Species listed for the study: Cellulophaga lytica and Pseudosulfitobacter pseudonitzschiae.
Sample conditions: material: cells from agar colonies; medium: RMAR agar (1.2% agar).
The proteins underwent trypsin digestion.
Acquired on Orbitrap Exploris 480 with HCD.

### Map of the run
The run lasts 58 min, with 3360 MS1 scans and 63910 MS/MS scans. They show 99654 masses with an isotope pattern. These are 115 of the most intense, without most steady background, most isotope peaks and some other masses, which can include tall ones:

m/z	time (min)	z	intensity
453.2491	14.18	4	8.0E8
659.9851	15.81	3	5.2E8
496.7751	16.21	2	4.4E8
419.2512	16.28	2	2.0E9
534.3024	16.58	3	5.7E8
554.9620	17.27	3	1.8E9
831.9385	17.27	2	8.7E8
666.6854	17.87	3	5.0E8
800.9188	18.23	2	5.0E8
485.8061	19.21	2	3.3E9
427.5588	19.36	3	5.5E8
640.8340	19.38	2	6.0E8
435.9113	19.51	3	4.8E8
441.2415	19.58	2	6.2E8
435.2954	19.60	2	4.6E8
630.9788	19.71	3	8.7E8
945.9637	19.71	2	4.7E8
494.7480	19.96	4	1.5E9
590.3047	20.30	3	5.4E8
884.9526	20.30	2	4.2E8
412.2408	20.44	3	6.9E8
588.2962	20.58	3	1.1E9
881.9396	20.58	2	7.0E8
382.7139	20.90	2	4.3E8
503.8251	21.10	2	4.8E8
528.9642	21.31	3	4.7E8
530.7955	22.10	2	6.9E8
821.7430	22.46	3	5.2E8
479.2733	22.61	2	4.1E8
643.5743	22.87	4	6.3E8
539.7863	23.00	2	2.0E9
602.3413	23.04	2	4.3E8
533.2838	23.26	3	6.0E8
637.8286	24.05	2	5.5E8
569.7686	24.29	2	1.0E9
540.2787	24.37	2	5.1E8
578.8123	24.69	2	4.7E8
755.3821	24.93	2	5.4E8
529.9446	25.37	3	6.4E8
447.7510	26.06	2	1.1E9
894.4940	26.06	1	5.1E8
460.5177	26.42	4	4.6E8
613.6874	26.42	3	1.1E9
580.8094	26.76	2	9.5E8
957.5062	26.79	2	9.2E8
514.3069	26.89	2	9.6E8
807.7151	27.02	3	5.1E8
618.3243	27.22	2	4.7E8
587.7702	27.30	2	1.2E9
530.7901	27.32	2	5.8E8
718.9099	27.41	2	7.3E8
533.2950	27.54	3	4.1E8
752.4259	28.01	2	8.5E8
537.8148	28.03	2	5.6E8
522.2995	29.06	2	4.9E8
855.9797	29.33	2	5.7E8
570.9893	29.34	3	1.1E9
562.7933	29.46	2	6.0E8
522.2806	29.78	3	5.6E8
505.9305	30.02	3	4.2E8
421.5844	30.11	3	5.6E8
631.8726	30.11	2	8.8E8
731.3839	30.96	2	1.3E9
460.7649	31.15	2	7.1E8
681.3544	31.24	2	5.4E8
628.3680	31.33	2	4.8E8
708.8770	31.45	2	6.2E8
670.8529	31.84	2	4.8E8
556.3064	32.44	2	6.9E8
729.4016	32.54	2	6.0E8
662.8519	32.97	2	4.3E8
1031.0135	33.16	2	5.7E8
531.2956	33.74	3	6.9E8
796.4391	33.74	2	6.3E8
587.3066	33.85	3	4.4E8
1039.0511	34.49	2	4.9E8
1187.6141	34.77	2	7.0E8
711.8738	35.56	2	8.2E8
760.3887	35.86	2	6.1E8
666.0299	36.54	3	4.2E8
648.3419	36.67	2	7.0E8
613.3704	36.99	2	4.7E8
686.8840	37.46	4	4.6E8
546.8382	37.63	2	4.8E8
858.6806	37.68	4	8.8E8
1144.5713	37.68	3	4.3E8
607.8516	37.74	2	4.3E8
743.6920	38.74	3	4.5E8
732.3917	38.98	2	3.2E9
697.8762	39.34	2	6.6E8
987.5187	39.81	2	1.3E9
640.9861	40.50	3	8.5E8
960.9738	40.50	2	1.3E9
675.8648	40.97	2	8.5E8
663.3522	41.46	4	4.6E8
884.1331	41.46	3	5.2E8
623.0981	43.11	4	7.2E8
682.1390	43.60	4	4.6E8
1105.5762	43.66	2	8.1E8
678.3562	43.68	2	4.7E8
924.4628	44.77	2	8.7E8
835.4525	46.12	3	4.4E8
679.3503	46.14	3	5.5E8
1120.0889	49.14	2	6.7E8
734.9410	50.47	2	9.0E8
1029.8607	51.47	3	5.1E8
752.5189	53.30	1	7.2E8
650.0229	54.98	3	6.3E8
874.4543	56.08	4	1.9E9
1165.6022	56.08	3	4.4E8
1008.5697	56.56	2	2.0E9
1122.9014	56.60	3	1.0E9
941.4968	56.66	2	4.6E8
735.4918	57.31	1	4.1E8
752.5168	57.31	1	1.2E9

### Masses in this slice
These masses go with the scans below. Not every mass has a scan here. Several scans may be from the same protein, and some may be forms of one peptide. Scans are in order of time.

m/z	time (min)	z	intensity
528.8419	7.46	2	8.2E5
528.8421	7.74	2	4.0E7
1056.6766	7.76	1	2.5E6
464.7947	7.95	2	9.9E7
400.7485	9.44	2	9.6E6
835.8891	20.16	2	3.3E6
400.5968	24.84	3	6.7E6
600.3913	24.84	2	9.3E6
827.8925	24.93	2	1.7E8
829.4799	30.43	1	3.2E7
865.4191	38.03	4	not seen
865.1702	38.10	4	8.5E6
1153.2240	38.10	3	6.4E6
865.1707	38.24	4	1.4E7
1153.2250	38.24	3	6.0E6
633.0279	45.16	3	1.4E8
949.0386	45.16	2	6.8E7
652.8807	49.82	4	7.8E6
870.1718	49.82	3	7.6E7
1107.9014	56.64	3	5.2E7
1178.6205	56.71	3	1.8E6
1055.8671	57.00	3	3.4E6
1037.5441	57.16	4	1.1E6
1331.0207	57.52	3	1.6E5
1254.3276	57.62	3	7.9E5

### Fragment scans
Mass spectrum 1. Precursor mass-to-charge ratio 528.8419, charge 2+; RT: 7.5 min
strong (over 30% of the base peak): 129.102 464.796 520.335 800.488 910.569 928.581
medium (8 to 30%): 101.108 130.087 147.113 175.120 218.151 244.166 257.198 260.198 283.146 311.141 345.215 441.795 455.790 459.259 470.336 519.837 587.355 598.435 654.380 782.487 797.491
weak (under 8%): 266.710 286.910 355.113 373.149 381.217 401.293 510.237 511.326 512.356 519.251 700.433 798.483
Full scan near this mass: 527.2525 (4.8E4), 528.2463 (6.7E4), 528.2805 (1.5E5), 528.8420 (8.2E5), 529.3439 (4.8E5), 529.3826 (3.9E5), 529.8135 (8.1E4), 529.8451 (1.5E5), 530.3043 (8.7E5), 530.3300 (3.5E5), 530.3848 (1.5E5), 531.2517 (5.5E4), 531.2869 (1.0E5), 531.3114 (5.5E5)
First choice: KKSDKPLLK
Certainty: 0.99
Close rivals: nothing close
Source protein: Large ribosomal subunit protein uL10 (rplJ, F0RA32)
Peak labels: 101.108: a(1), 129.102: y(1)-H2O, 130.087: y(1)-NH3, 147.113: y(1), 257.198: b(2), 260.198: y(2), 455.790: b(8) 2+, 459.259: b(4), 464.796: y(8) 2+, 470.336: y(4), 519.837: parent-H2O 2+, 520.335: parent-NH3 2+, 587.355: b(5), 598.435: y(5), 782.487: y(7)-H2O, 797.491: b(7), 800.488: y(7), 910.569: b(8), 928.581: y(8)

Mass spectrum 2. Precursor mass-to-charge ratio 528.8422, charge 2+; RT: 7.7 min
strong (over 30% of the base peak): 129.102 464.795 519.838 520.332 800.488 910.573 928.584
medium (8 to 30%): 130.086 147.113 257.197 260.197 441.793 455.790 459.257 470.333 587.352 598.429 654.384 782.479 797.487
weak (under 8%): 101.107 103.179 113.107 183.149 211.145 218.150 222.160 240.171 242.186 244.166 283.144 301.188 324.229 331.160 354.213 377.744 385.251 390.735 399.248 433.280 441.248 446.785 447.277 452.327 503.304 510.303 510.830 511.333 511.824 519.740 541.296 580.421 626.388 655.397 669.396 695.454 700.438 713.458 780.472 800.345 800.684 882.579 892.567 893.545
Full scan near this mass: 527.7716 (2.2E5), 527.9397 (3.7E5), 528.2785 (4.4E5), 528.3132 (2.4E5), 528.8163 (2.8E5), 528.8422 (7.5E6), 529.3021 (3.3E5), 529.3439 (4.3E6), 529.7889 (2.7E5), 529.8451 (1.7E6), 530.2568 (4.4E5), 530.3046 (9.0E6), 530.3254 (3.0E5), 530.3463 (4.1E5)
The same precursor as scan 1 and at about the same time. The peaks in common include scan 1's b(8) 2+, y(1), y(2), y(4), y(5), y(7), y(8) and y(8) 2+.
First choice: KKSDKPLLK
Certainty: 0.99
Close rivals: nothing close
Source protein: Large ribosomal subunit protein uL10 (rplJ, F0RA32)
Peak labels: 101.107: a(1), 129.102: y(1)-H2O, 130.086: y(1)-NH3, 147.113: y(1), 183.149: int PL-CO, 211.145: int PL, 240.171: b(2)-NH3, 242.186: y(2)-H2O, 257.197: b(2), 260.197: y(2), 324.229: int PLL, 331.160: int KSD, 390.735: b(7)-NH3 2+, 399.248: b(7) 2+, 441.248: b(4)-H2O, 446.785: b(8)-H2O 2+, 447.277: b(8)-NH3 2+, 452.327: y(4)-H2O, 455.790: b(8) 2+, 459.257: b(4), 464.795: y(8) 2+, 470.333: y(4), 519.838: parent-H2O 2+, 520.332: parent-NH3 2+, 587.352: b(5), 598.429: y(5), 713.458: y(6), 782.479: y(7)-H2O, 797.487: b(7), 800.488: y(7), 882.579: a(8), 892.567: b(8)-H2O, 893.545: b(8)-NH3, 910.573: b(8), 928.584: y(8)

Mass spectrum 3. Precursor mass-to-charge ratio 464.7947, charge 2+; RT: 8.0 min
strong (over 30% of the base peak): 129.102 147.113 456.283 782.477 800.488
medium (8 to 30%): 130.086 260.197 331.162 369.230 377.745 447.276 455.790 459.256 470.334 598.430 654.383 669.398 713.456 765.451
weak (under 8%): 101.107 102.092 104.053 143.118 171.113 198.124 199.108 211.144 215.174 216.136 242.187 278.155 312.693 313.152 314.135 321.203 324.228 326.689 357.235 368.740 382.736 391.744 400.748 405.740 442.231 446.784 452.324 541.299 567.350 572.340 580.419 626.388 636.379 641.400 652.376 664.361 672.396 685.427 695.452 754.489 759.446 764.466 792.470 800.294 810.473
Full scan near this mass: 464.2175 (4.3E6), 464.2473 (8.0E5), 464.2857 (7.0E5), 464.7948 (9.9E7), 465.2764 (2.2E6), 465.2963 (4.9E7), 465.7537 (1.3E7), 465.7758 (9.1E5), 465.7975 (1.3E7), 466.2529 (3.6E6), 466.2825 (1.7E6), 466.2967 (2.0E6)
Against scan 1, the neutral mass is about 128.09 Da lighter. The peaks in common include that scan's y(1), y(2), y(4), y(5) and y(7). Moved by the same mass, divided by the ion's charge: that scan's b(4) to 331.162 (b(3) here), b(5) to 459.256 (b(4) here), b(7) to 669.398 (b(6) here), b(8) to 782.477 (b(7) here), b(8) 2+ to 391.744 (b(7) 2+ here).
First choice: KSDKPLLK
Certainty: 0.99
Close rivals: nothing close
Source protein: Large ribosomal subunit protein uL10 (rplJ, F0RA32)
Peak labels: 101.107: a(1), 129.102: y(1)-H2O, 130.086: y(1)-NH3, 147.113: y(1), 198.124: b(2)-H2O, 199.108: b(2)-NH3, 211.144: int PL, 216.136: b(2), 242.187: y(2)-H2O, 260.197: y(2), 313.152: b(3)-H2O, 314.135: b(3)-NH3, 324.228: int PLL, 326.689: b(6)-NH3 2+, 331.162: b(3), 357.235: y(6) 2+, 382.736: b(7)-H2O 2+, 391.744: b(7) 2+, 400.748: y(7) 2+, 442.231: b(4)-NH3, 452.324: y(4)-H2O, 455.790: parent-H2O 2+, 456.283: parent-NH3 2+, 459.256: b(4), 470.334: y(4), 598.430: y(5), 641.400: a(6), 669.398: b(6), 695.452: y(6)-H2O, 713.456: y(6), 764.466: b(7)-H2O, 765.451: b(7)-NH3, 782.477: b(7), 800.488: y(7)

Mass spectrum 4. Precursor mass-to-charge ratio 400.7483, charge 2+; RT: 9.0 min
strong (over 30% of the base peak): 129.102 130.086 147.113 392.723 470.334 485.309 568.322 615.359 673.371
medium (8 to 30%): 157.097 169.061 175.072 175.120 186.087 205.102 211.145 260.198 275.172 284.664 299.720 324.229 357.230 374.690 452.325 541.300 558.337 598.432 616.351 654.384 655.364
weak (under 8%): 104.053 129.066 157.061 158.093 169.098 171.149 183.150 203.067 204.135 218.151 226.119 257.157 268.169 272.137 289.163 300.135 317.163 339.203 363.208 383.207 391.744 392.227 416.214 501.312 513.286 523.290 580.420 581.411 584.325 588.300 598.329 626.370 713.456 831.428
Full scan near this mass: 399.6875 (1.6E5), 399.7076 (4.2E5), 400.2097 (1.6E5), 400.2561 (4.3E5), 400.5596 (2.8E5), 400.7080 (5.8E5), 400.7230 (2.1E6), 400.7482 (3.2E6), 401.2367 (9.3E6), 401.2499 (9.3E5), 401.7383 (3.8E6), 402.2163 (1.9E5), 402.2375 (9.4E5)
Against scan 3, this peptide measures about 128.09 Da lighter. The peaks in common include that scan's y(1), y(2), y(4), y(5), y(6) and y(6) 2+. Moved by the same mass: scan 3's b(3) to 203.067 (b(2) here), b(6) to 541.300 (b(5) here), b(7) to 654.384 (b(6) here).
First choice: SDKPLLK
Certainty: 0.99
Close rivals: nothing close
Source protein: Large ribosomal subunit protein uL10 (rplJ, F0RA32)
Peak labels: 129.102: y(1)-H2O, 130.086: y(1)-NH3, 147.113: y(1), 175.072: a(2), 203.067: b(2), 260.198: y(2), 299.720: y(5) 2+, 324.229: int PLL, 357.230: y(6) 2+, 391.744: parent-H2O 2+, 452.325: y(4)-H2O, 470.334: y(4), 523.290: b(5)-H2O, 541.300: b(5), 581.411: y(5)-NH3, 598.432: y(5), 654.384: b(6), 713.456: y(6)
Likely interfering peptide: KGMPIGAK, charge 2, m/z 401.24; its peaks: 218.151: y(2), 275.172: y(3), 317.163: b(3), 485.309: y(5), 584.325: b(6), 616.351: y(6), 655.364: b(7), 673.371: y(7)

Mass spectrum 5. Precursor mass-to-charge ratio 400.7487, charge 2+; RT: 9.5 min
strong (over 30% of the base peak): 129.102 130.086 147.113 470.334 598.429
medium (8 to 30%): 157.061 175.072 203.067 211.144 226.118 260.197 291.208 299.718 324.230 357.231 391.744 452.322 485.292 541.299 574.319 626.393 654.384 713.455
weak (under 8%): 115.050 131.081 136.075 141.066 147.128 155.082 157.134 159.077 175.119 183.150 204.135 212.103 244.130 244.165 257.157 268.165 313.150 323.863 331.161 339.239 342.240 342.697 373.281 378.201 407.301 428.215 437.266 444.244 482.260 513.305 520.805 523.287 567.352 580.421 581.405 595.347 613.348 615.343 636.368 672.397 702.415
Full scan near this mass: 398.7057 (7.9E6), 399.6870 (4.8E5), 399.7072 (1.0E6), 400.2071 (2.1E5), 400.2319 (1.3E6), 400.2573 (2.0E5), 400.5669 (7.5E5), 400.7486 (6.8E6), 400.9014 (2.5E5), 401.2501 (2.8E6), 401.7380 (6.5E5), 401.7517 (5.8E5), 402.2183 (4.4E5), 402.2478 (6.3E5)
The same precursor as scan 4. The peaks in common include that scan's b(6), y(1), y(2), y(4), y(5), y(5) 2+, y(6) and y(6) 2+.
First choice: SDKPLLK
Certainty: 0.99
Close rivals: nothing close
Source protein: Large ribosomal subunit protein uL10 (rplJ, F0RA32)
Peak labels: 129.102: y(1)-H2O, 130.086: y(1)-NH3, 147.113: y(1), 175.072: a(2), 183.150: int PL-CO, 203.067: b(2), 211.144: int PL, 244.130: int DK, 260.197: y(2), 291.208: y(5)-NH3 2+, 299.718: y(5) 2+, 313.150: b(3)-H2O, 324.230: int PLL, 331.161: b(3), 339.239: int KPL, 357.231: y(6) 2+, 373.281: y(3), 391.744: parent-H2O 2+, 428.215: b(4), 452.322: y(4)-H2O, 470.334: y(4), 513.305: a(5), 523.287: b(5)-H2O, 541.299: b(5), 581.405: y(5)-NH3, 598.429: y(5), 636.368: b(6)-H2O, 654.384: b(6), 713.455: y(6)

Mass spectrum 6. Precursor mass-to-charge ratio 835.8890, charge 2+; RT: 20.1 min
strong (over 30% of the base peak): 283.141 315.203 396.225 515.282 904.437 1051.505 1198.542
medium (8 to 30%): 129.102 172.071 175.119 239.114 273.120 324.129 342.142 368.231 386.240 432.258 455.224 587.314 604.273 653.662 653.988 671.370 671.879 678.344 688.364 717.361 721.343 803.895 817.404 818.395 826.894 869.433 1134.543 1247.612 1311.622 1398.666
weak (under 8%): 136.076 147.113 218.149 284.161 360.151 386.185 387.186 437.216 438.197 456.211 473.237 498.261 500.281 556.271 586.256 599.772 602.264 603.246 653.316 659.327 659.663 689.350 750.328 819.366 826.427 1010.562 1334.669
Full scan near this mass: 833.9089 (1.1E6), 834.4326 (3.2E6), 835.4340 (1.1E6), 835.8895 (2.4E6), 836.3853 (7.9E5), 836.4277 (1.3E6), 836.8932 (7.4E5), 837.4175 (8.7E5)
First choice: GNTSLM(+15.99)FSETSNAPAK
Certainty: 0.99
Close rivals: nothing close
Source protein: Large ribosomal subunit protein uL10 (rplJ, F0RA32)
Peak labels: 129.102: y(1)-H2O, 147.113: y(1), 172.071: b(2), 218.149: y(2), 273.120: b(3), 283.141: int NAP, 315.203: y(3), 342.142: b(4)-H2O, 360.151: b(4), 368.231: y(4)-H2O, 386.240: y(4), 455.224: b(5)-H2O, 456.211: b(5)-NH3, 473.237: b(5), 500.281: y(5), 556.271: b(6)-CH4SO, 587.314: y(6), 599.772: y(11) 2+, 602.264: b(6)-H2O, 603.246: b(6)-NH3, 688.364: y(7), 817.404: y(8), 904.437: y(9), 1051.505: y(10), 1134.543: y(11)-CH4SO, 1198.542: y(11), 1311.622: y(12), 1398.666: y(13)

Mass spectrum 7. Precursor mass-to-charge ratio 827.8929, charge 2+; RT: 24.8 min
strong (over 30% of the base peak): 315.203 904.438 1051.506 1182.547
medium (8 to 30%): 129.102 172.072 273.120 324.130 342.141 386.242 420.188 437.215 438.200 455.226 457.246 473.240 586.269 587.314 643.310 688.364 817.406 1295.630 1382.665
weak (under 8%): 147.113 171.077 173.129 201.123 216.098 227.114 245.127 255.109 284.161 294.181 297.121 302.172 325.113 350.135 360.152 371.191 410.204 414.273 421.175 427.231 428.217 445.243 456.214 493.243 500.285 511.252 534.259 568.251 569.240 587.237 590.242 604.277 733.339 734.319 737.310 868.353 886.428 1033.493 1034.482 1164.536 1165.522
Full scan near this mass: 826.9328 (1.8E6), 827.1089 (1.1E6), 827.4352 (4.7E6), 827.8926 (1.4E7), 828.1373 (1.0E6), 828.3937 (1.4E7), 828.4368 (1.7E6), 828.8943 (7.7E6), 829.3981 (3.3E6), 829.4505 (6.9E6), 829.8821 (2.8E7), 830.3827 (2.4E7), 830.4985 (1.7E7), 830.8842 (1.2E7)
Relative to scan 6, this peptide measures about 15.99 Da lighter. The peaks in common include that scan's y(3), y(4), y(5), y(6), y(7), y(8), y(9) and y(10). Moved by the same mass: scan 6's y(11) to 1182.547, y(12) to 1295.630, y(13) to 1382.665.
First choice: GNTSLMFSETSNAPAK
Certainty: 0.99
Close rivals: nothing close
Source protein: Large ribosomal subunit protein uL10 (rplJ, F0RA32)
Peak labels: 129.102: y(1)-H2O, 147.113: y(1), 172.072: b(2), 201.123: y(2)-NH3, 216.098: int NT, 245.127: a(3), 255.109: b(3)-H2O, 273.120: b(3), 284.161: int TSL-H2O, 302.172: int TSL, 315.203: y(3), 342.141: b(4)-H2O, 360.152: b(4), 386.242: y(4), 445.243: a(5), 455.226: b(5)-H2O, 456.214: b(5)-NH3, 473.240: b(5), 500.285: y(5), 586.269: b(6)-H2O, 587.314: y(6), 604.277: b(6), 688.364: y(7), 733.339: b(7)-H2O, 734.319: b(7)-NH3, 817.406: y(8), 886.428: y(9)-H2O, 904.438: y(9), 1033.493: y(10)-H2O, 1034.482: y(10)-NH3, 1051.506: y(10), 1164.536: y(11)-H2O, 1165.522: y(11)-NH3, 1182.547: y(11), 1295.630: y(12), 1382.665: y(13)

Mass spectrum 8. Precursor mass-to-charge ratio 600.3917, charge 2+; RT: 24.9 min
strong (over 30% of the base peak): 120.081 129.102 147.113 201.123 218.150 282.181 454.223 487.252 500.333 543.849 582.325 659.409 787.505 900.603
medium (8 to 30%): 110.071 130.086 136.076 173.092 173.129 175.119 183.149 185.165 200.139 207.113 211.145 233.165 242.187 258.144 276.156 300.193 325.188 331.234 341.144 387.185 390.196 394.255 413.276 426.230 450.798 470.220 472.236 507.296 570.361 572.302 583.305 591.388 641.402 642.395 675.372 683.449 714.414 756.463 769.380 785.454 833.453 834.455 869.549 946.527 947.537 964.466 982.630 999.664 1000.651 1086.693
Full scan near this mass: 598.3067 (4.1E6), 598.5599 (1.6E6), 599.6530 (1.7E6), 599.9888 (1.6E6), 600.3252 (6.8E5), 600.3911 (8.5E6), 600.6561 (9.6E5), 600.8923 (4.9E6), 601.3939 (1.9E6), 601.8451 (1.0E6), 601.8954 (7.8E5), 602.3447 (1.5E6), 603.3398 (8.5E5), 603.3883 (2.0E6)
First choice: LSVIKNTLLAK
Certainty: 0.99
Close rivals: nothing close
Source protein: Large ribosomal subunit protein uL10 (rplJ, F0RA32)
Peak labels: 129.102: y(1)-H2O, 130.086: y(1)-NH3, 147.113: y(1), 173.129: a(2), 200.139: y(2)-H2O, 201.123: b(2), 218.150: y(2), 242.187: int IK, 282.181: b(3)-H2O, 300.193: b(3), 331.234: y(3), 394.255: y(7) 2+, 413.276: b(4), 450.798: y(8) 2+, 500.333: y(9) 2+, 543.849: y(10) 2+, 591.388: parent-H2O 2+, 641.402: y(6)-H2O, 659.409: y(6), 756.463: b(7), 787.505: y(7), 869.549: b(8), 982.630: b(9), 999.664: y(9), 1086.693: y(10)

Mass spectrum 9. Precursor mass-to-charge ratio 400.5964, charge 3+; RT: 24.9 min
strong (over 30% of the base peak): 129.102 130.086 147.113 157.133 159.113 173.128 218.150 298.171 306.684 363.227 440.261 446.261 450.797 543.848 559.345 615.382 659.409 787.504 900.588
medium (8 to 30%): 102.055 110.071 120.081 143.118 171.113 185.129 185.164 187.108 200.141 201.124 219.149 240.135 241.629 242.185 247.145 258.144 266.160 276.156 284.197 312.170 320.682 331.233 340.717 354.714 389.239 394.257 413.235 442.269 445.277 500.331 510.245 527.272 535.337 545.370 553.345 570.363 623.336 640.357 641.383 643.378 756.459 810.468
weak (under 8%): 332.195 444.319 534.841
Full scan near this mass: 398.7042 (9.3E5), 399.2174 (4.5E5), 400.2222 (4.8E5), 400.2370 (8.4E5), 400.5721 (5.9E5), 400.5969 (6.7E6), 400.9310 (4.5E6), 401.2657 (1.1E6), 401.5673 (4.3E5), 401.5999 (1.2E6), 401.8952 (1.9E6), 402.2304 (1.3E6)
Same neutral mass as scan 8, at another charge and at about the same time. Recurring here: scan 8's y(2), y(3), y(6), y(7), y(7) 2+, y(8) 2+, y(9) 2+ and y(10) 2+.
First choice: LSVIKNTLLAK
Certainty: 0.99
Close rivals: nothing close
Source protein: Large ribosomal subunit protein uL10 (rplJ, F0RA32)
Peak labels: 129.102: y(1)-H2O, 130.086: y(1)-NH3, 147.113: y(1), 173.128: a(2), 200.141: y(2)-H2O, 201.124: b(2), 218.150: y(2), 331.233: y(3), 394.257: y(7) 2+, 442.269: int NTLL, 444.319: y(4), 450.797: y(8) 2+, 500.331: y(9) 2+, 534.841: y(10)-H2O 2+, 535.337: y(10)-NH3 2+, 543.848: y(10) 2+, 545.370: y(5), 659.409: y(6), 756.459: b(7), 787.504: y(7), 900.588: y(8)
Likely interfering peptide: HKFNILGLEK, charge 3, m/z 400.24; its peaks: 266.160: b(2), 276.156: y(2), 389.239: y(3), 446.261: y(4), 527.272: b(4), 559.345: y(5), 640.357: b(5), 810.468: b(7)

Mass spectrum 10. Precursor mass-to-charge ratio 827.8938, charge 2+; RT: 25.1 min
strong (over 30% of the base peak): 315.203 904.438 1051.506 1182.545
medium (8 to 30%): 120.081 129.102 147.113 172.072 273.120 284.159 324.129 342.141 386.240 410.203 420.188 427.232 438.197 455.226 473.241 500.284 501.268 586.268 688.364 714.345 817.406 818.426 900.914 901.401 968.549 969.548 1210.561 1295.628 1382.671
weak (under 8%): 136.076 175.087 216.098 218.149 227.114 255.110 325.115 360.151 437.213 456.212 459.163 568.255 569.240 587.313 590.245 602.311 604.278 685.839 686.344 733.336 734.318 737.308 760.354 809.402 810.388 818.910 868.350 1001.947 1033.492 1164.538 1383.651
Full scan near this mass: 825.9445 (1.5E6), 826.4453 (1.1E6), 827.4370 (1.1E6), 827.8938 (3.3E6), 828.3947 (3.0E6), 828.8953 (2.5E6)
The same precursor as scan 7 and at about the same time. Recurring here: scan 7's y(6), y(7), y(8), y(9), y(10), y(11), y(12) and y(13).
First choice: GNTSLMFSETSNAPAK
Certainty: 0.99
Close rivals: nothing close
Source protein: Large ribosomal subunit protein uL10 (rplJ, F0RA32)
Peak labels: 120.081: imm(F), 129.102: y(1)-H2O, 147.113: y(1), 172.072: b(2), 216.098: int NT, 218.149: y(2), 255.110: b(3)-H2O, 273.120: b(3), 315.203: y(3), 342.141: b(4)-H2O, 360.151: b(4), 386.240: y(4), 455.226: b(5)-H2O, 456.212: b(5)-NH3, 473.241: b(5), 500.284: y(5), 586.268: b(6)-H2O, 587.313: y(6), 604.278: b(6), 688.364: y(7), 733.336: b(7)-H2O, 734.318: b(7)-NH3, 817.406: y(8), 904.438: y(9), 1033.492: y(10)-H2O, 1051.506: y(10), 1164.538: y(11)-H2O, 1182.545: y(11), 1295.628: y(12), 1382.671: y(13)

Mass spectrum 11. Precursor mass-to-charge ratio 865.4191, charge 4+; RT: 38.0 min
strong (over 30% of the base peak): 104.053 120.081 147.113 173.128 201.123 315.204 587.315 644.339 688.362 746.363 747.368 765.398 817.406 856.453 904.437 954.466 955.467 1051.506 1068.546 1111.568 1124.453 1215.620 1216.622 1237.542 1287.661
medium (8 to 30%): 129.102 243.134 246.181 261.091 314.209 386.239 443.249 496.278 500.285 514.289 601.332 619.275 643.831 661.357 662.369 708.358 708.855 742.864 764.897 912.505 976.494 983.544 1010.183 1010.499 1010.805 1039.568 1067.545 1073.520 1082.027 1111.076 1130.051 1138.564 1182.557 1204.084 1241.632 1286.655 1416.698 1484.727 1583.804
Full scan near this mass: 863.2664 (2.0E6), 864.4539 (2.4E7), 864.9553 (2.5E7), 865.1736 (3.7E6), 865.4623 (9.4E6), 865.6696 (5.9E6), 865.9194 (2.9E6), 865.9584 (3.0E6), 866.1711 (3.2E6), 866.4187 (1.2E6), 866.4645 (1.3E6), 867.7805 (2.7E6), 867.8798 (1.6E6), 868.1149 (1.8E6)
First choice: AMEASDKEFGELPGVLKGN(+0.98)TSLMFSETSNAPAK via the M+1 peak
Certainty: 0.90
Close rivals: nothing close
Source protein: Large ribosomal subunit protein uL10 (rplJ, F0RA32)
Peak labels: 104.053: imm(M), 120.081: imm(F), 129.102: y(1)-H2O, 147.113: y(1), 201.123: y(2)-NH3, 243.134: int EL, 261.091: int ME, 315.204: y(3), 386.239: y(4), 500.285: y(5), 587.315: y(6), 688.362: y(7), 817.406: y(8), 904.437: y(9), 1051.506: y(10), 1073.520: b(21)-NH3 2+, 1082.027: b(21) 2+, 1130.051: b(22)-NH3 2+, 1138.564: b(22) 2+, 1182.557: y(11), 1204.084: b(23) 2+, 1216.622: y(24)-NH3 2+, 1484.727: y(28) 2+

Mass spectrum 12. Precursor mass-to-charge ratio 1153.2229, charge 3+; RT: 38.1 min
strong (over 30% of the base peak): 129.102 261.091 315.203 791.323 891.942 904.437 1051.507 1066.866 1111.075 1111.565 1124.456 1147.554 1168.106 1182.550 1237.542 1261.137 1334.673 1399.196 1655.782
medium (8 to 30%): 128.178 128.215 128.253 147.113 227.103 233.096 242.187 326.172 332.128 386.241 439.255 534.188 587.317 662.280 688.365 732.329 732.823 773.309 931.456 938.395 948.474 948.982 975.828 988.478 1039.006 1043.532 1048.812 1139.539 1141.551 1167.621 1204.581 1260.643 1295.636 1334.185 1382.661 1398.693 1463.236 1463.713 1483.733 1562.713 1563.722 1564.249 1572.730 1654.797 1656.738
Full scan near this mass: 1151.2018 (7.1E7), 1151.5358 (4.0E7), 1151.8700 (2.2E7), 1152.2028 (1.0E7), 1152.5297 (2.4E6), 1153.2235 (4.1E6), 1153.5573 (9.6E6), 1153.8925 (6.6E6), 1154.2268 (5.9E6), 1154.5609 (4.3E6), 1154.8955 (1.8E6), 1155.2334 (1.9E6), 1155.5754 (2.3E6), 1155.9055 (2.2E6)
First choice: unassigned

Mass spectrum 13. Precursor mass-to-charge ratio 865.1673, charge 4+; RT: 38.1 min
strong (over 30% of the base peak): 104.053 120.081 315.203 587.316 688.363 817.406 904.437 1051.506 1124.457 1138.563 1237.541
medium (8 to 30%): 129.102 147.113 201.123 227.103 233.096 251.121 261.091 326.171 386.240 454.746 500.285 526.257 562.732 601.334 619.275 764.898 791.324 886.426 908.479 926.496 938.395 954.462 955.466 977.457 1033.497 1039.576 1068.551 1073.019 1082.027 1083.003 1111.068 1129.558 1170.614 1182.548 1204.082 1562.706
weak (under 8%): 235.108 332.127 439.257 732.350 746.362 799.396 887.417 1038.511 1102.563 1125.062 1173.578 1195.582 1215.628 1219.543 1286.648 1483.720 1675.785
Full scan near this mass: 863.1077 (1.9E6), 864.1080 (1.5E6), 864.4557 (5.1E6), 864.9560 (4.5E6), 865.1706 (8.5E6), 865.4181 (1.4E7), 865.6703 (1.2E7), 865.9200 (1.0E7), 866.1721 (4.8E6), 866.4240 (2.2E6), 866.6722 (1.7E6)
Against scan 10, this peptide measures about 1802.87 Da heavier. The peaks in common include that scan's y(4), y(5), y(6), y(7), y(8), y(9), y(10) and y(11).
First choice: AMEASDKEFGELPGVLKGN(+0.98)TSLMFSETSNAPAK
Certainty: 0.70
Close rivals: nothing close
Source protein: Large ribosomal subunit protein uL10 (rplJ, F0RA32), if the peptide is right
Peak labels: 104.053: imm(M), 120.081: imm(F), 129.102: y(1)-H2O, 147.113: y(1), 201.123: y(2)-NH3, 233.096: int ME-CO, 235.108: int FS, 261.091: int ME, 315.203: y(3), 332.127: b(3), 386.240: y(4), 500.285: y(5), 526.257: y(10) 2+, 587.316: y(6), 688.363: y(7), 799.396: y(8)-H2O, 817.406: y(8), 886.426: y(9)-H2O, 887.417: y(9)-NH3, 904.437: y(9), 1033.497: y(10)-H2O, 1038.511: b(20) 2+, 1051.506: y(10), 1073.019: b(21)-H2O 2+, 1082.027: b(21) 2+, 1138.563: b(22) 2+, 1182.548: y(11), 1204.082: b(23) 2+, 1483.720: y(14)

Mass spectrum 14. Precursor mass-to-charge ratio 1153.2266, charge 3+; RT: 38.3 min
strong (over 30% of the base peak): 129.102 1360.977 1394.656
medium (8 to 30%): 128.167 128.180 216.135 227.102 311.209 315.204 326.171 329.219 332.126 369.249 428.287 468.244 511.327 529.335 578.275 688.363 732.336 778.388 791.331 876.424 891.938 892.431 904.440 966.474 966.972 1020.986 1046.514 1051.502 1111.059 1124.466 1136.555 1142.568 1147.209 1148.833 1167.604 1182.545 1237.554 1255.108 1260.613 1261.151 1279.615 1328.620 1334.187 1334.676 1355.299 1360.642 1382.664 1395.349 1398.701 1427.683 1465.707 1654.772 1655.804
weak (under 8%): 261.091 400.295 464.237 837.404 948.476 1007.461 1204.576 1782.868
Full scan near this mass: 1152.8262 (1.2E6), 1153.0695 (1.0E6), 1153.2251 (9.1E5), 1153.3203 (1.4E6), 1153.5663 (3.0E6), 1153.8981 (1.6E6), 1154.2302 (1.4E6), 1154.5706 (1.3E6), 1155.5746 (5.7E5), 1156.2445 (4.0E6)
First choice: AMEASDKEFGELPGVLKGNTSLMFSETSNAPAK via the M+1 peak
Certainty: 0.90
Close rivals: nothing close
Source protein: Large ribosomal subunit protein uL10 (rplJ, F0RA32)
Peak labels: 129.102: y(1)-H2O, 315.204: y(3), 332.126: b(3), 688.363: y(7), 891.938: y(17) 2+, 904.440: y(9), 948.476: y(18) 2+, 1051.502: y(10), 1147.209: parent-NH3 3+, 1182.545: y(11), 1382.664: y(13), 1465.707: y(14)-H2O, 1654.772: y(16), 1655.804: b(32) 2+, 1782.868: y(17)

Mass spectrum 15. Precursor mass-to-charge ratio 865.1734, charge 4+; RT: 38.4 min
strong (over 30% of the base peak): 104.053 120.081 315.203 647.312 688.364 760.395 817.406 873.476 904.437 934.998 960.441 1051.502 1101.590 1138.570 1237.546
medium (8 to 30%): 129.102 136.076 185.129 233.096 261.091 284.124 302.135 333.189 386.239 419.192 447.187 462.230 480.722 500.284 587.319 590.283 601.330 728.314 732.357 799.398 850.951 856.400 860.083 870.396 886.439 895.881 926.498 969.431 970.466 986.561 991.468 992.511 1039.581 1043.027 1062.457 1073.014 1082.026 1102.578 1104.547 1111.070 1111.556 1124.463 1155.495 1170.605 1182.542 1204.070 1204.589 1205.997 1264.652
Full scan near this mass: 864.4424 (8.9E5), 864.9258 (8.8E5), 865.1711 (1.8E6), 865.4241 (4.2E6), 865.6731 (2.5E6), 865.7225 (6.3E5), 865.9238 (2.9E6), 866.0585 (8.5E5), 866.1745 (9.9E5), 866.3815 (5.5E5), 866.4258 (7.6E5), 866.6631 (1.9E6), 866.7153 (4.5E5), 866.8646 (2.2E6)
Against scan 10, the neutral mass is about 1802.89 Da heavier. Recurring here: that scan's y(4), y(5), y(6), y(7), y(8), y(9), y(10) and y(11).
First choice: AMEASDKEFGELPGVLKGN(+0.98)TSLMFSETSNAPAK
Certainty: 0.60
Close rivals: AMEASDKEFGELPGVLKGNTSLMFSETSNAPAK via the M+1 peak (0.05)
Source protein: Large ribosomal subunit protein uL10 (rplJ, F0RA32), if the peptide is right
Peak labels for the leading candidate: 104.053: imm(M), 120.081: imm(F), 129.102: y(1)-H2O, 315.203: y(3), 386.239: y(4), 500.284: y(5), 587.319: y(6), 688.364: y(7), 799.398: y(8)-H2O, 817.406: y(8), 886.439: y(9)-H2O, 904.437: y(9), 1051.502: y(10), 1073.014: b(21)-H2O 2+, 1082.026: b(21) 2+, 1138.570: b(22) 2+, 1182.542: y(11), 1204.070: b(23) 2+

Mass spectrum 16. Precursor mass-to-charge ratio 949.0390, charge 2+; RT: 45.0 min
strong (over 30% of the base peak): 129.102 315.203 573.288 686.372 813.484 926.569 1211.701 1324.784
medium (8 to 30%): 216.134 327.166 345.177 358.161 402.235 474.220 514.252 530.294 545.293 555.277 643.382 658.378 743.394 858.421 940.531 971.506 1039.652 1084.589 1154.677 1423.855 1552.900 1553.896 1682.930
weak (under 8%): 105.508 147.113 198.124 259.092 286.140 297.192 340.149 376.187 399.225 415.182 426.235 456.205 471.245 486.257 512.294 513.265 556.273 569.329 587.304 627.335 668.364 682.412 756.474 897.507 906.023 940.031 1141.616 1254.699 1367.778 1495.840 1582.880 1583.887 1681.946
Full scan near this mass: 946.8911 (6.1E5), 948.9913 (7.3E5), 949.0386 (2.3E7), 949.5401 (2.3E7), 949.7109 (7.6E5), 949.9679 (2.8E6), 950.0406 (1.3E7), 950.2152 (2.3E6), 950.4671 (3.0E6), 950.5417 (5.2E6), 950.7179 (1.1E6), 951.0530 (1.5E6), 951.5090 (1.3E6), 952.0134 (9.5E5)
First choice: SKEEVIGDIIGLLQSPAK
Certainty: 0.99
Close rivals: nothing close
Source protein: Large ribosomal subunit protein uL10 (rplJ, F0RA32)
Peak labels: 129.102: y(1)-H2O, 147.113: y(1), 198.124: b(2)-H2O, 216.134: b(2), 259.092: int EE, 286.140: int IGD, 297.192: y(3)-H2O, 315.203: y(3), 327.166: b(3)-H2O, 340.149: int EEV-H2O, 345.177: b(3), 358.161: int EEV, 399.225: int EVIG, 402.235: y(4), 426.235: int LQSP, 456.205: b(4)-H2O, 471.245: int EEVI, 474.220: b(4), 486.257: b(9) 2+, 513.265: y(5)-NH3, 530.294: y(5), 545.293: a(5), 555.277: b(5)-H2O, 569.329: y(11)-NH3 2+, 573.288: b(5), 643.382: y(6), 658.378: a(6), 668.364: b(6)-H2O, 686.372: b(6), 743.394: b(7), 813.484: y(8), 858.421: b(8), 926.569: y(9), 940.031: parent-H2O 2+, 940.531: parent-NH3 2+, 971.506: b(9), 1039.652: y(10), 1084.589: b(10), 1141.616: b(11), 1154.677: y(11), 1211.701: y(12), 1254.699: b(12), 1324.784: y(13), 1367.778: b(13), 1423.855: y(14), 1495.840: b(14), 1552.900: y(15), 1553.896: y(15) 13C, 1582.880: b(15), 1583.887: b(15) 13C, 1681.946: y(16)

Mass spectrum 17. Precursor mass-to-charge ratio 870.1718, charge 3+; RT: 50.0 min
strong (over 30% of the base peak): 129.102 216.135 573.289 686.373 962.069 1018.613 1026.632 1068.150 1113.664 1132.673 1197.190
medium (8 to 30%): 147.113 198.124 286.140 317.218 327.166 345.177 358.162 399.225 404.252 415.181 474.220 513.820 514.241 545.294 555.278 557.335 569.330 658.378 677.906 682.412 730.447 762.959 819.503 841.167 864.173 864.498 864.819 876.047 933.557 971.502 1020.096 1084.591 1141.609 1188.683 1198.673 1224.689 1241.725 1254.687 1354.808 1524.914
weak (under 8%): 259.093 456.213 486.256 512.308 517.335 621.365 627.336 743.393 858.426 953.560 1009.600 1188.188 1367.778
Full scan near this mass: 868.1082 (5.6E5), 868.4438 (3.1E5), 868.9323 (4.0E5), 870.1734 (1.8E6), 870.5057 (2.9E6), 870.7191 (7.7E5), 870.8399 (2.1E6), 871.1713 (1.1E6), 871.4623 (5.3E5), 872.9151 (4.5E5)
Against scan 16, the neutral mass is about 711.43 Da heavier. Shared peaks include scan 16's b(8), b(9), b(9) 2+, b(10), b(11), b(12), b(13) and y(1). Shifted by that mass: scan 16's y(3) to 1026.632 (y(10) here), y(4) to 1113.664 (y(11) here), y(5) to 1241.725 (y(12) here), y(6) to 1354.808 (y(13) here), y(8) to 1524.914 (y(15) here).
First choice: SKEEVIGDIIGLLQSPAKNVISGLK
Certainty: 0.99
Close rivals: nothing close
Source protein: Large ribosomal subunit protein uL10 (rplJ, F0RA32)
Peak labels: 129.102: y(1)-H2O, 147.113: y(1), 198.124: b(2)-H2O, 216.135: b(2), 259.093: int EE, 286.140: int IGD, 317.218: y(3), 327.166: b(3)-H2O, 345.177: b(3), 358.162: int EEV, 399.225: int EVIG, 404.252: y(4), 456.213: b(4)-H2O, 474.220: b(4), 486.256: b(9) 2+, 513.820: y(10) 2+, 517.335: y(5), 545.294: a(5), 555.278: b(5)-H2O, 557.335: y(11) 2+, 573.289: b(5), 621.365: y(12) 2+, 658.378: a(6), 677.906: y(13) 2+, 686.373: b(6), 730.447: y(7), 743.393: b(7), 762.959: y(15) 2+, 819.503: y(16) 2+, 858.426: b(8), 864.173: parent-H2O 3+, 864.498: parent-NH3 3+, 876.047: y(17) 2+, 933.557: y(18) 2+, 953.560: y(19)-NH3 2+, 962.069: y(19) 2+, 971.502: b(9), 1009.600: y(10)-NH3, 1018.613: y(20) 2+, 1026.632: y(10), 1068.150: y(21) 2+, 1084.591: b(10), 1113.664: y(11), 1132.673: y(22) 2+, 1141.609: b(11), 1188.188: y(23)-H2O 2+, 1188.683: y(23)-NH3 2+, 1197.190: y(23) 2+, 1224.689: y(12)-NH3, 1241.725: y(12), 1254.687: b(12), 1354.808: y(13), 1367.778: b(13), 1524.914: y(15)

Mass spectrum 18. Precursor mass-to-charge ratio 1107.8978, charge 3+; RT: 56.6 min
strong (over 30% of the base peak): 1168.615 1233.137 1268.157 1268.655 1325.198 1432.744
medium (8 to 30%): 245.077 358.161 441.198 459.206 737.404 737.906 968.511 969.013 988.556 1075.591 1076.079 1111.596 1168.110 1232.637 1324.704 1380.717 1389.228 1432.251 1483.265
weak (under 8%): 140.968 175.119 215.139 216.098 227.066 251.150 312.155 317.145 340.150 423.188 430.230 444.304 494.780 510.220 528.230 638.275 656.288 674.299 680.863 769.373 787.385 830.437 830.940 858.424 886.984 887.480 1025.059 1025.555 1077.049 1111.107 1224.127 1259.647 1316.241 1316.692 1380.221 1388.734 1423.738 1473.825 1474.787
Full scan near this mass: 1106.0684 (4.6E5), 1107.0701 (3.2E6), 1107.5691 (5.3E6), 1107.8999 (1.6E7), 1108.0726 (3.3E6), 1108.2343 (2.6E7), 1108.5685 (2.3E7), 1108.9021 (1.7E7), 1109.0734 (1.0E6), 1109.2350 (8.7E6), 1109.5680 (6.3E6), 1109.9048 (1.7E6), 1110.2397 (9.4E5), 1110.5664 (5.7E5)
First choice: EDLTSQLAENATIYLADISGLDAVATSDLRR
Certainty: 0.99
Close rivals: nothing close
Source protein: Large ribosomal subunit protein uL10 (rplJ, F0RA32)
Peak labels: 175.119: y(1), 227.066: b(2)-H2O, 245.077: b(2), 317.145: int TSQ, 340.150: b(3)-H2O, 358.161: b(3), 430.230: int LTSQ, 441.198: b(4)-H2O, 444.304: y(3), 459.206: b(4), 494.780: y(9) 2+, 528.230: b(5)-H2O, 656.288: b(6)-H2O, 674.299: b(6), 680.863: y(13) 2+, 737.404: y(14) 2+, 737.906: y(14) 2+ 13C, 769.373: b(7)-H2O, 787.385: b(7), 830.437: y(16) 2+, 830.940: y(16) 2+ 13C, 858.424: b(8), 886.984: y(17) 2+, 887.480: y(17) 2+ 13C, 968.511: y(18) 2+, 969.013: y(18) 2+ 13C, 988.556: y(9), 1025.059: y(19) 2+, 1025.555: y(19) 2+ 13C, 1075.591: y(20) 2+, 1111.107: y(21) 2+, 1168.110: y(22) 2+, 1168.615: y(22) 2+ 13C, 1224.127: y(23)-NH3 2+, 1232.637: y(23) 2+, 1233.137: y(23) 2+ 13C, 1259.647: y(24)-NH3 2+, 1268.157: y(24) 2+, 1324.704: y(25) 2+, 1380.221: y(26)-NH3 2+, 1380.717: y(26)-NH3 2+ 13C, 1388.734: y(26) 2+, 1423.738: y(27)-NH3 2+, 1432.251: y(27) 2+

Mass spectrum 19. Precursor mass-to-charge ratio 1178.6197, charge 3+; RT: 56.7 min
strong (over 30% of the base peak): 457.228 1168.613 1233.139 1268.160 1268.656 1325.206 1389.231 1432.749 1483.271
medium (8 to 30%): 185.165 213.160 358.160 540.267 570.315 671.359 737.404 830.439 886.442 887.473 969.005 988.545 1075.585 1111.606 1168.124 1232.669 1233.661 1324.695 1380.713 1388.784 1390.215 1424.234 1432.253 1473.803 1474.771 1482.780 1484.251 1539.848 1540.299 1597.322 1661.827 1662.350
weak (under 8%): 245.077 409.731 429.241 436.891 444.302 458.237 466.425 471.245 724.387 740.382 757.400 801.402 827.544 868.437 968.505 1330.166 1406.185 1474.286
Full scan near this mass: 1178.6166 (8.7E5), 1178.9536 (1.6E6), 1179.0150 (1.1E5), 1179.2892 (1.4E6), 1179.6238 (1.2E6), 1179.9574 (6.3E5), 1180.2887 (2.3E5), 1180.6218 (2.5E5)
Against scan 18, this peptide measures about 212.17 Da heavier. Recurring here: that scan's y(14) 2+, y(16) 2+, y(18) 2+, y(20) 2+, y(22) 2+, y(24) 2+, y(25) 2+ and y(27) 2+. Shifted by that mass: scan 18's b(3) to 570.315 (b(5) here), b(4) to 671.359 (b(6) here).
First choice: VIEDLTSQLAENATIYLADISGLDAVATSDLRR
Certainty: 0.90
Close rivals: nothing close
Source protein: Large ribosomal subunit protein uL10 (rplJ, F0RA32)
Peak labels: 185.165: a(2), 213.160: b(2), 358.160: int IED, 409.731: y(7) 2+, 444.302: y(3), 457.228: b(4), 471.245: int IEDL, 570.315: b(5), 671.359: b(6), 737.404: y(14) 2+, 740.382: b(7)-H2O, 830.439: y(16) 2+, 868.437: b(8)-H2O, 886.442: b(8), 968.505: y(18) 2+, 969.005: y(18) 2+ 13C, 988.545: y(9), 1075.585: y(20) 2+, 1168.124: y(22) 2+, 1268.160: y(24) 2+, 1268.656: y(24) 2+ 13C, 1324.695: y(25) 2+, 1432.253: y(27) 2+, 1473.803: y(14), 1482.780: y(28) 2+, 1483.271: y(28) 2+ 13C

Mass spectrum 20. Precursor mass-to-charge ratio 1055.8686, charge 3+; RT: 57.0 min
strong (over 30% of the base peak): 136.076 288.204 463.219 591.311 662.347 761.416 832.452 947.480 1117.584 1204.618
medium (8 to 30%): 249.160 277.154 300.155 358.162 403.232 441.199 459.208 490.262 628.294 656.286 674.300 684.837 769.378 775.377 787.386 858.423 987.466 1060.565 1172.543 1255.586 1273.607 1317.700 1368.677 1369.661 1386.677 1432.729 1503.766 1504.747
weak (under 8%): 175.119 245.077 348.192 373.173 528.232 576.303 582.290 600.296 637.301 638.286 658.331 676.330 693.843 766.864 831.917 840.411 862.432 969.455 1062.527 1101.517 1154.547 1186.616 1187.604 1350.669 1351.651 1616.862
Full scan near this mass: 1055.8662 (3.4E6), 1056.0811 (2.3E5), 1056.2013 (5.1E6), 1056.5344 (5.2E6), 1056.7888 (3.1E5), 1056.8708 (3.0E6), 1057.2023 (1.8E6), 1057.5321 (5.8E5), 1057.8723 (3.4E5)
Compared with scan 18, this peptide measures about 156.09 Da lighter. Shared peaks include scan 18's b(2), b(3), b(4), b(6), b(7), b(8) and y(1). Moved by the same mass: scan 18's y(9) to 832.452 (y(8) here).
First choice: EDLTSQLAENATIYLADISGLDAVATSDLR
Certainty: 0.99
Close rivals: nothing close
Source protein: Large ribosomal subunit protein uL10 (rplJ, F0RA32)
Peak labels: 136.076: imm(Y), 175.119: y(1), 245.077: b(2), 249.160: int IY-CO, 277.154: int IY, 288.204: y(2), 300.155: int LAD, 348.192: int YLA, 358.162: b(3), 373.173: int DISG, 403.232: y(3), 441.199: b(4)-H2O, 459.208: b(4), 463.219: int YLAD, 490.262: y(4), 528.232: b(5)-H2O, 591.311: y(5), 656.286: b(6)-H2O, 662.347: y(6), 674.300: b(6), 761.416: y(7), 769.378: b(7)-H2O, 787.386: b(7), 832.452: y(8), 840.411: b(8)-H2O, 858.423: b(8), 947.480: y(9), 969.455: b(9)-H2O, 987.466: b(9), 1060.565: y(10), 1101.517: b(10), 1117.584: y(11), 1172.543: b(11), 1186.616: y(12)-H2O, 1204.618: y(12), 1255.586: b(12)-H2O, 1317.700: y(13), 1368.677: b(13)-H2O, 1369.661: b(13)-NH3, 1386.677: b(13), 1432.729: y(14), 1503.766: y(15), 1616.862: y(16)

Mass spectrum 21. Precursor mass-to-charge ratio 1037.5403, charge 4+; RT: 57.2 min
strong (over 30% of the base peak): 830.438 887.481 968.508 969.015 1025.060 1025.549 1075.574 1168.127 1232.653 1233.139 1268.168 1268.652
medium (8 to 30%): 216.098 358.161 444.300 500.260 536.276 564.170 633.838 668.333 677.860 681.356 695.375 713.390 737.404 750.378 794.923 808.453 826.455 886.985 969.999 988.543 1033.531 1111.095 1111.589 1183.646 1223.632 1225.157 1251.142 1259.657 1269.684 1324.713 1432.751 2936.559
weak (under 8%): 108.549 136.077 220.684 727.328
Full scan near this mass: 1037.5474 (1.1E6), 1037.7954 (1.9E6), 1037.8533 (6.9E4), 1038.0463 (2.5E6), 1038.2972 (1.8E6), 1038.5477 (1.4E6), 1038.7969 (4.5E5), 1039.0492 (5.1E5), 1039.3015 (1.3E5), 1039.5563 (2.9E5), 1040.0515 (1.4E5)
Relative to scan 19, this peptide measures about 613.29 Da heavier. Recurring here: that scan's y(9), y(14) 2+, y(16) 2+, y(18) 2+, y(20) 2+, y(22) 2+, y(24) 2+ and y(25) 2+. Moved by the same mass: scan 19's b(2) to 826.455 (b(7) here).
First choice: EEKLNVIEDLTSQLAENATIYLADISGLDAVATSDLRR
Certainty: 0.90
Close rivals: nothing close
Source protein: Large ribosomal subunit protein uL10 (rplJ, F0RA32)
Peak labels: 136.077: imm(Y), 216.098: int SQ, 358.161: int IED, 444.300: y(3), 633.838: b(11)-H2O 2+, 695.375: b(6)-H2O, 713.390: b(6), 737.404: y(14) 2+, 750.378: b(13) 2+, 794.923: y(15) 2+, 808.453: b(7)-H2O, 826.455: b(7), 830.438: y(16) 2+, 886.985: y(17) 2+, 887.481: y(17) 2+ 13C, 968.508: y(18) 2+, 969.015: y(18) 2+ 13C, 988.543: y(9), 1025.060: y(19) 2+, 1075.574: y(20) 2+, 1111.095: y(21) 2+, 1111.589: y(21) 2+ 13C, 1168.127: y(22) 2+, 1223.632: y(23)-H2O 2+, 1232.653: y(23) 2+, 1259.657: y(24)-NH3 2+, 1268.168: y(24) 2+, 1324.713: y(25) 2+

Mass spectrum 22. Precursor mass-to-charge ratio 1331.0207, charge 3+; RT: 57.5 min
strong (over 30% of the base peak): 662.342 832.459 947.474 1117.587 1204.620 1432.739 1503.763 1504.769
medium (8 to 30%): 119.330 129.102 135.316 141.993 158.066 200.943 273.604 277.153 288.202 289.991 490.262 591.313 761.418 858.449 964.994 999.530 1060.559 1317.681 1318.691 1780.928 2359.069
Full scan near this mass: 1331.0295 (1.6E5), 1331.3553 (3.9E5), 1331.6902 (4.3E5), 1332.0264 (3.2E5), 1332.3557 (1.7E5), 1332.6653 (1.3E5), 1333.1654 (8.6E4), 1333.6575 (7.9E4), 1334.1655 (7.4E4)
Compared with scan 20, this peptide measures about 825.46 Da heavier. Recurring here: scan 20's y(8), y(9), y(10), y(11), y(12), y(13), y(14) and y(15).
First choice: EEKLNVIEDLTSQLAENATIYLADISGLDAVATSDLR
Certainty: 0.90
Close rivals: nothing close
Source protein: Large ribosomal subunit protein uL10 (rplJ, F0RA32)
Peak labels: 277.153: int IY, 288.202: y(2), 490.262: y(4), 591.313: y(5), 662.342: y(6), 761.418: y(7), 832.459: y(8), 947.474: y(9), 1060.559: y(10), 1117.587: y(11), 1204.620: y(12), 1317.681: y(13), 1318.691: y(13) 13C, 1432.739: y(14), 1503.763: y(15), 1504.769: y(15) 13C

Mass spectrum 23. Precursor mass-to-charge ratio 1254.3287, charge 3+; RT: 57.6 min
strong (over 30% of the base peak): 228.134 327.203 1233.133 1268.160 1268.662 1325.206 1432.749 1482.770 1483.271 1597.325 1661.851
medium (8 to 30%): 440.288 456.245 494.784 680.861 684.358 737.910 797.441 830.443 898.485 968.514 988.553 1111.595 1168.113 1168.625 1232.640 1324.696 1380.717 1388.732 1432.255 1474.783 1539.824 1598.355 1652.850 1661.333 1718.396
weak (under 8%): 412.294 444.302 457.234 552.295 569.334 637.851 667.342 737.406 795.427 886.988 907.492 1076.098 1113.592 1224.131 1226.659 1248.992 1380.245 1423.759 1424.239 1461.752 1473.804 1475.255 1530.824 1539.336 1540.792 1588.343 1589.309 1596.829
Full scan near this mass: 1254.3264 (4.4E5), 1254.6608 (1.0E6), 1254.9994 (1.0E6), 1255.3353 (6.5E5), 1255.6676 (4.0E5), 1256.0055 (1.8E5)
Relative to scan 19, this peptide measures about 227.13 Da heavier. The peaks in common include scan 19's y(14) 2+, y(16) 2+, y(18) 2+, y(22) 2+, y(24) 2+, y(25) 2+, y(27) 2+ and y(28) 2+. Moved by the same mass: scan 19's b(2) to 440.288 (b(4) here), b(4) to 684.358 (b(6) here), b(5) to 797.441 (b(7) here), b(6) to 898.485 (b(8) here), b(8) to 1113.592 (b(10) here).
First choice: LNVIEDLTSQLAENATIYLADISGLDAVATSDLRR
Certainty: 0.99
Close rivals: nothing close
Source protein: Large ribosomal subunit protein uL10 (rplJ, F0RA32)
Peak labels: 228.134: b(2), 327.203: b(3), 412.294: a(4), 440.288: b(4), 444.302: y(3), 456.245: int NVIE, 457.234: int VIED, 494.784: y(9) 2+, 552.295: y(10) 2+, 569.334: b(5), 667.342: b(6)-NH3, 680.861: y(13) 2+, 684.358: b(6), 737.406: y(14) 2+, 737.910: y(14) 2+ 13C, 797.441: b(7), 830.443: y(16) 2+, 886.988: y(17) 2+, 898.485: b(8), 968.514: y(18) 2+, 988.553: y(9), 1113.592: b(10), 1168.113: y(22) 2+, 1168.625: y(22) 2+ 13C, 1224.131: y(23)-NH3 2+, 1226.659: b(11), 1232.640: y(23) 2+, 1233.133: y(23) 2+ 13C, 1268.160: y(24) 2+, 1268.662: y(24) 2+ 13C, 1324.696: y(25) 2+, 1325.206: y(25) 2+ 13C, 1388.732: y(26) 2+, 1432.255: y(27) 2+, 1473.804: y(14), 1482.770: y(28) 2+, 1483.271: y(28) 2+ 13C, 1530.824: y(29)-NH3 2+, 1539.336: y(29) 2+, 1540.792: b(14), 1596.829: y(30) 2+, 1652.850: y(31)-NH3 2+, 1661.333: y(31) 2+

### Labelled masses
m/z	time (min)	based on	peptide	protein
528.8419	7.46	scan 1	KKSDKPLLK	rplJ
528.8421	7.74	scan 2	KKSDKPLLK	rplJ
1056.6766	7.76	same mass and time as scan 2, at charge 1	KKSDKPLLK	rplJ
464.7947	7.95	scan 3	KSDKPLLK	rplJ
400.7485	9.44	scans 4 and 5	SDKPLLK	rplJ
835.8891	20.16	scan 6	GNTSLM(+15.99)FSETSNAPAK	rplJ
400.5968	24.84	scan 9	LSVIKNTLLAK	rplJ
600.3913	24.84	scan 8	LSVIKNTLLAK	rplJ
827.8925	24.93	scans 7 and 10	GNTSLMFSETSNAPAK	rplJ
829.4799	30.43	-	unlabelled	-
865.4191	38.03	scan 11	AMEASDKEFGELPGVLKGN(+0.98)TSLMFSETSNAPAK via the M+1 peak	rplJ
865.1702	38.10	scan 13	AMEASDKEFGELPGVLKGN(+0.98)TSLMFSETSNAPAK (uncertain)	rplJ, if the peptide is right
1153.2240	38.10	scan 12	unlabelled	-
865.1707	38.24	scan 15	AMEASDKEFGELPGVLKGN(+0.98)TSLMFSETSNAPAK (uncertain)	rplJ, if the peptide is right
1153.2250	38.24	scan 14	AMEASDKEFGELPGVLKGNTSLMFSETSNAPAK via the M+1 peak	rplJ
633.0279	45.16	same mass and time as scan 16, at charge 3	SKEEVIGDIIGLLQSPAK	rplJ
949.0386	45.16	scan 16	SKEEVIGDIIGLLQSPAK	rplJ
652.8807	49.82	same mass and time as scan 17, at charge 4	SKEEVIGDIIGLLQSPAKNVISGLK	rplJ
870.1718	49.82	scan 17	SKEEVIGDIIGLLQSPAKNVISGLK	rplJ
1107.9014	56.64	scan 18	EDLTSQLAENATIYLADISGLDAVATSDLRR	rplJ
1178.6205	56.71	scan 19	VIEDLTSQLAENATIYLADISGLDAVATSDLRR	rplJ
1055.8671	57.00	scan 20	EDLTSQLAENATIYLADISGLDAVATSDLR	rplJ
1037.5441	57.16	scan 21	EEKLNVIEDLTSQLAENATIYLADISGLDAVATSDLRR	rplJ
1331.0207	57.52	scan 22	EEKLNVIEDLTSQLAENATIYLADISGLDAVATSDLR	rplJ
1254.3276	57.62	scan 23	LNVIEDLTSQLAENATIYLADISGLDAVATSDLRR	rplJ

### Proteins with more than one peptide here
- Scans 1, 2, 3, 4, 5, 6, 7, 8, 9, 10, 11, 14, 16, 17, 18, 19, 20, 21, 22 and 23: 14 peptides of Large ribosomal subunit protein uL10 (rplJ, F0RA32). These scans cover residues 4-41, 50-93, 100-108 and 131-155 of its 171 residues. Scans 13 and 15 may belong here too.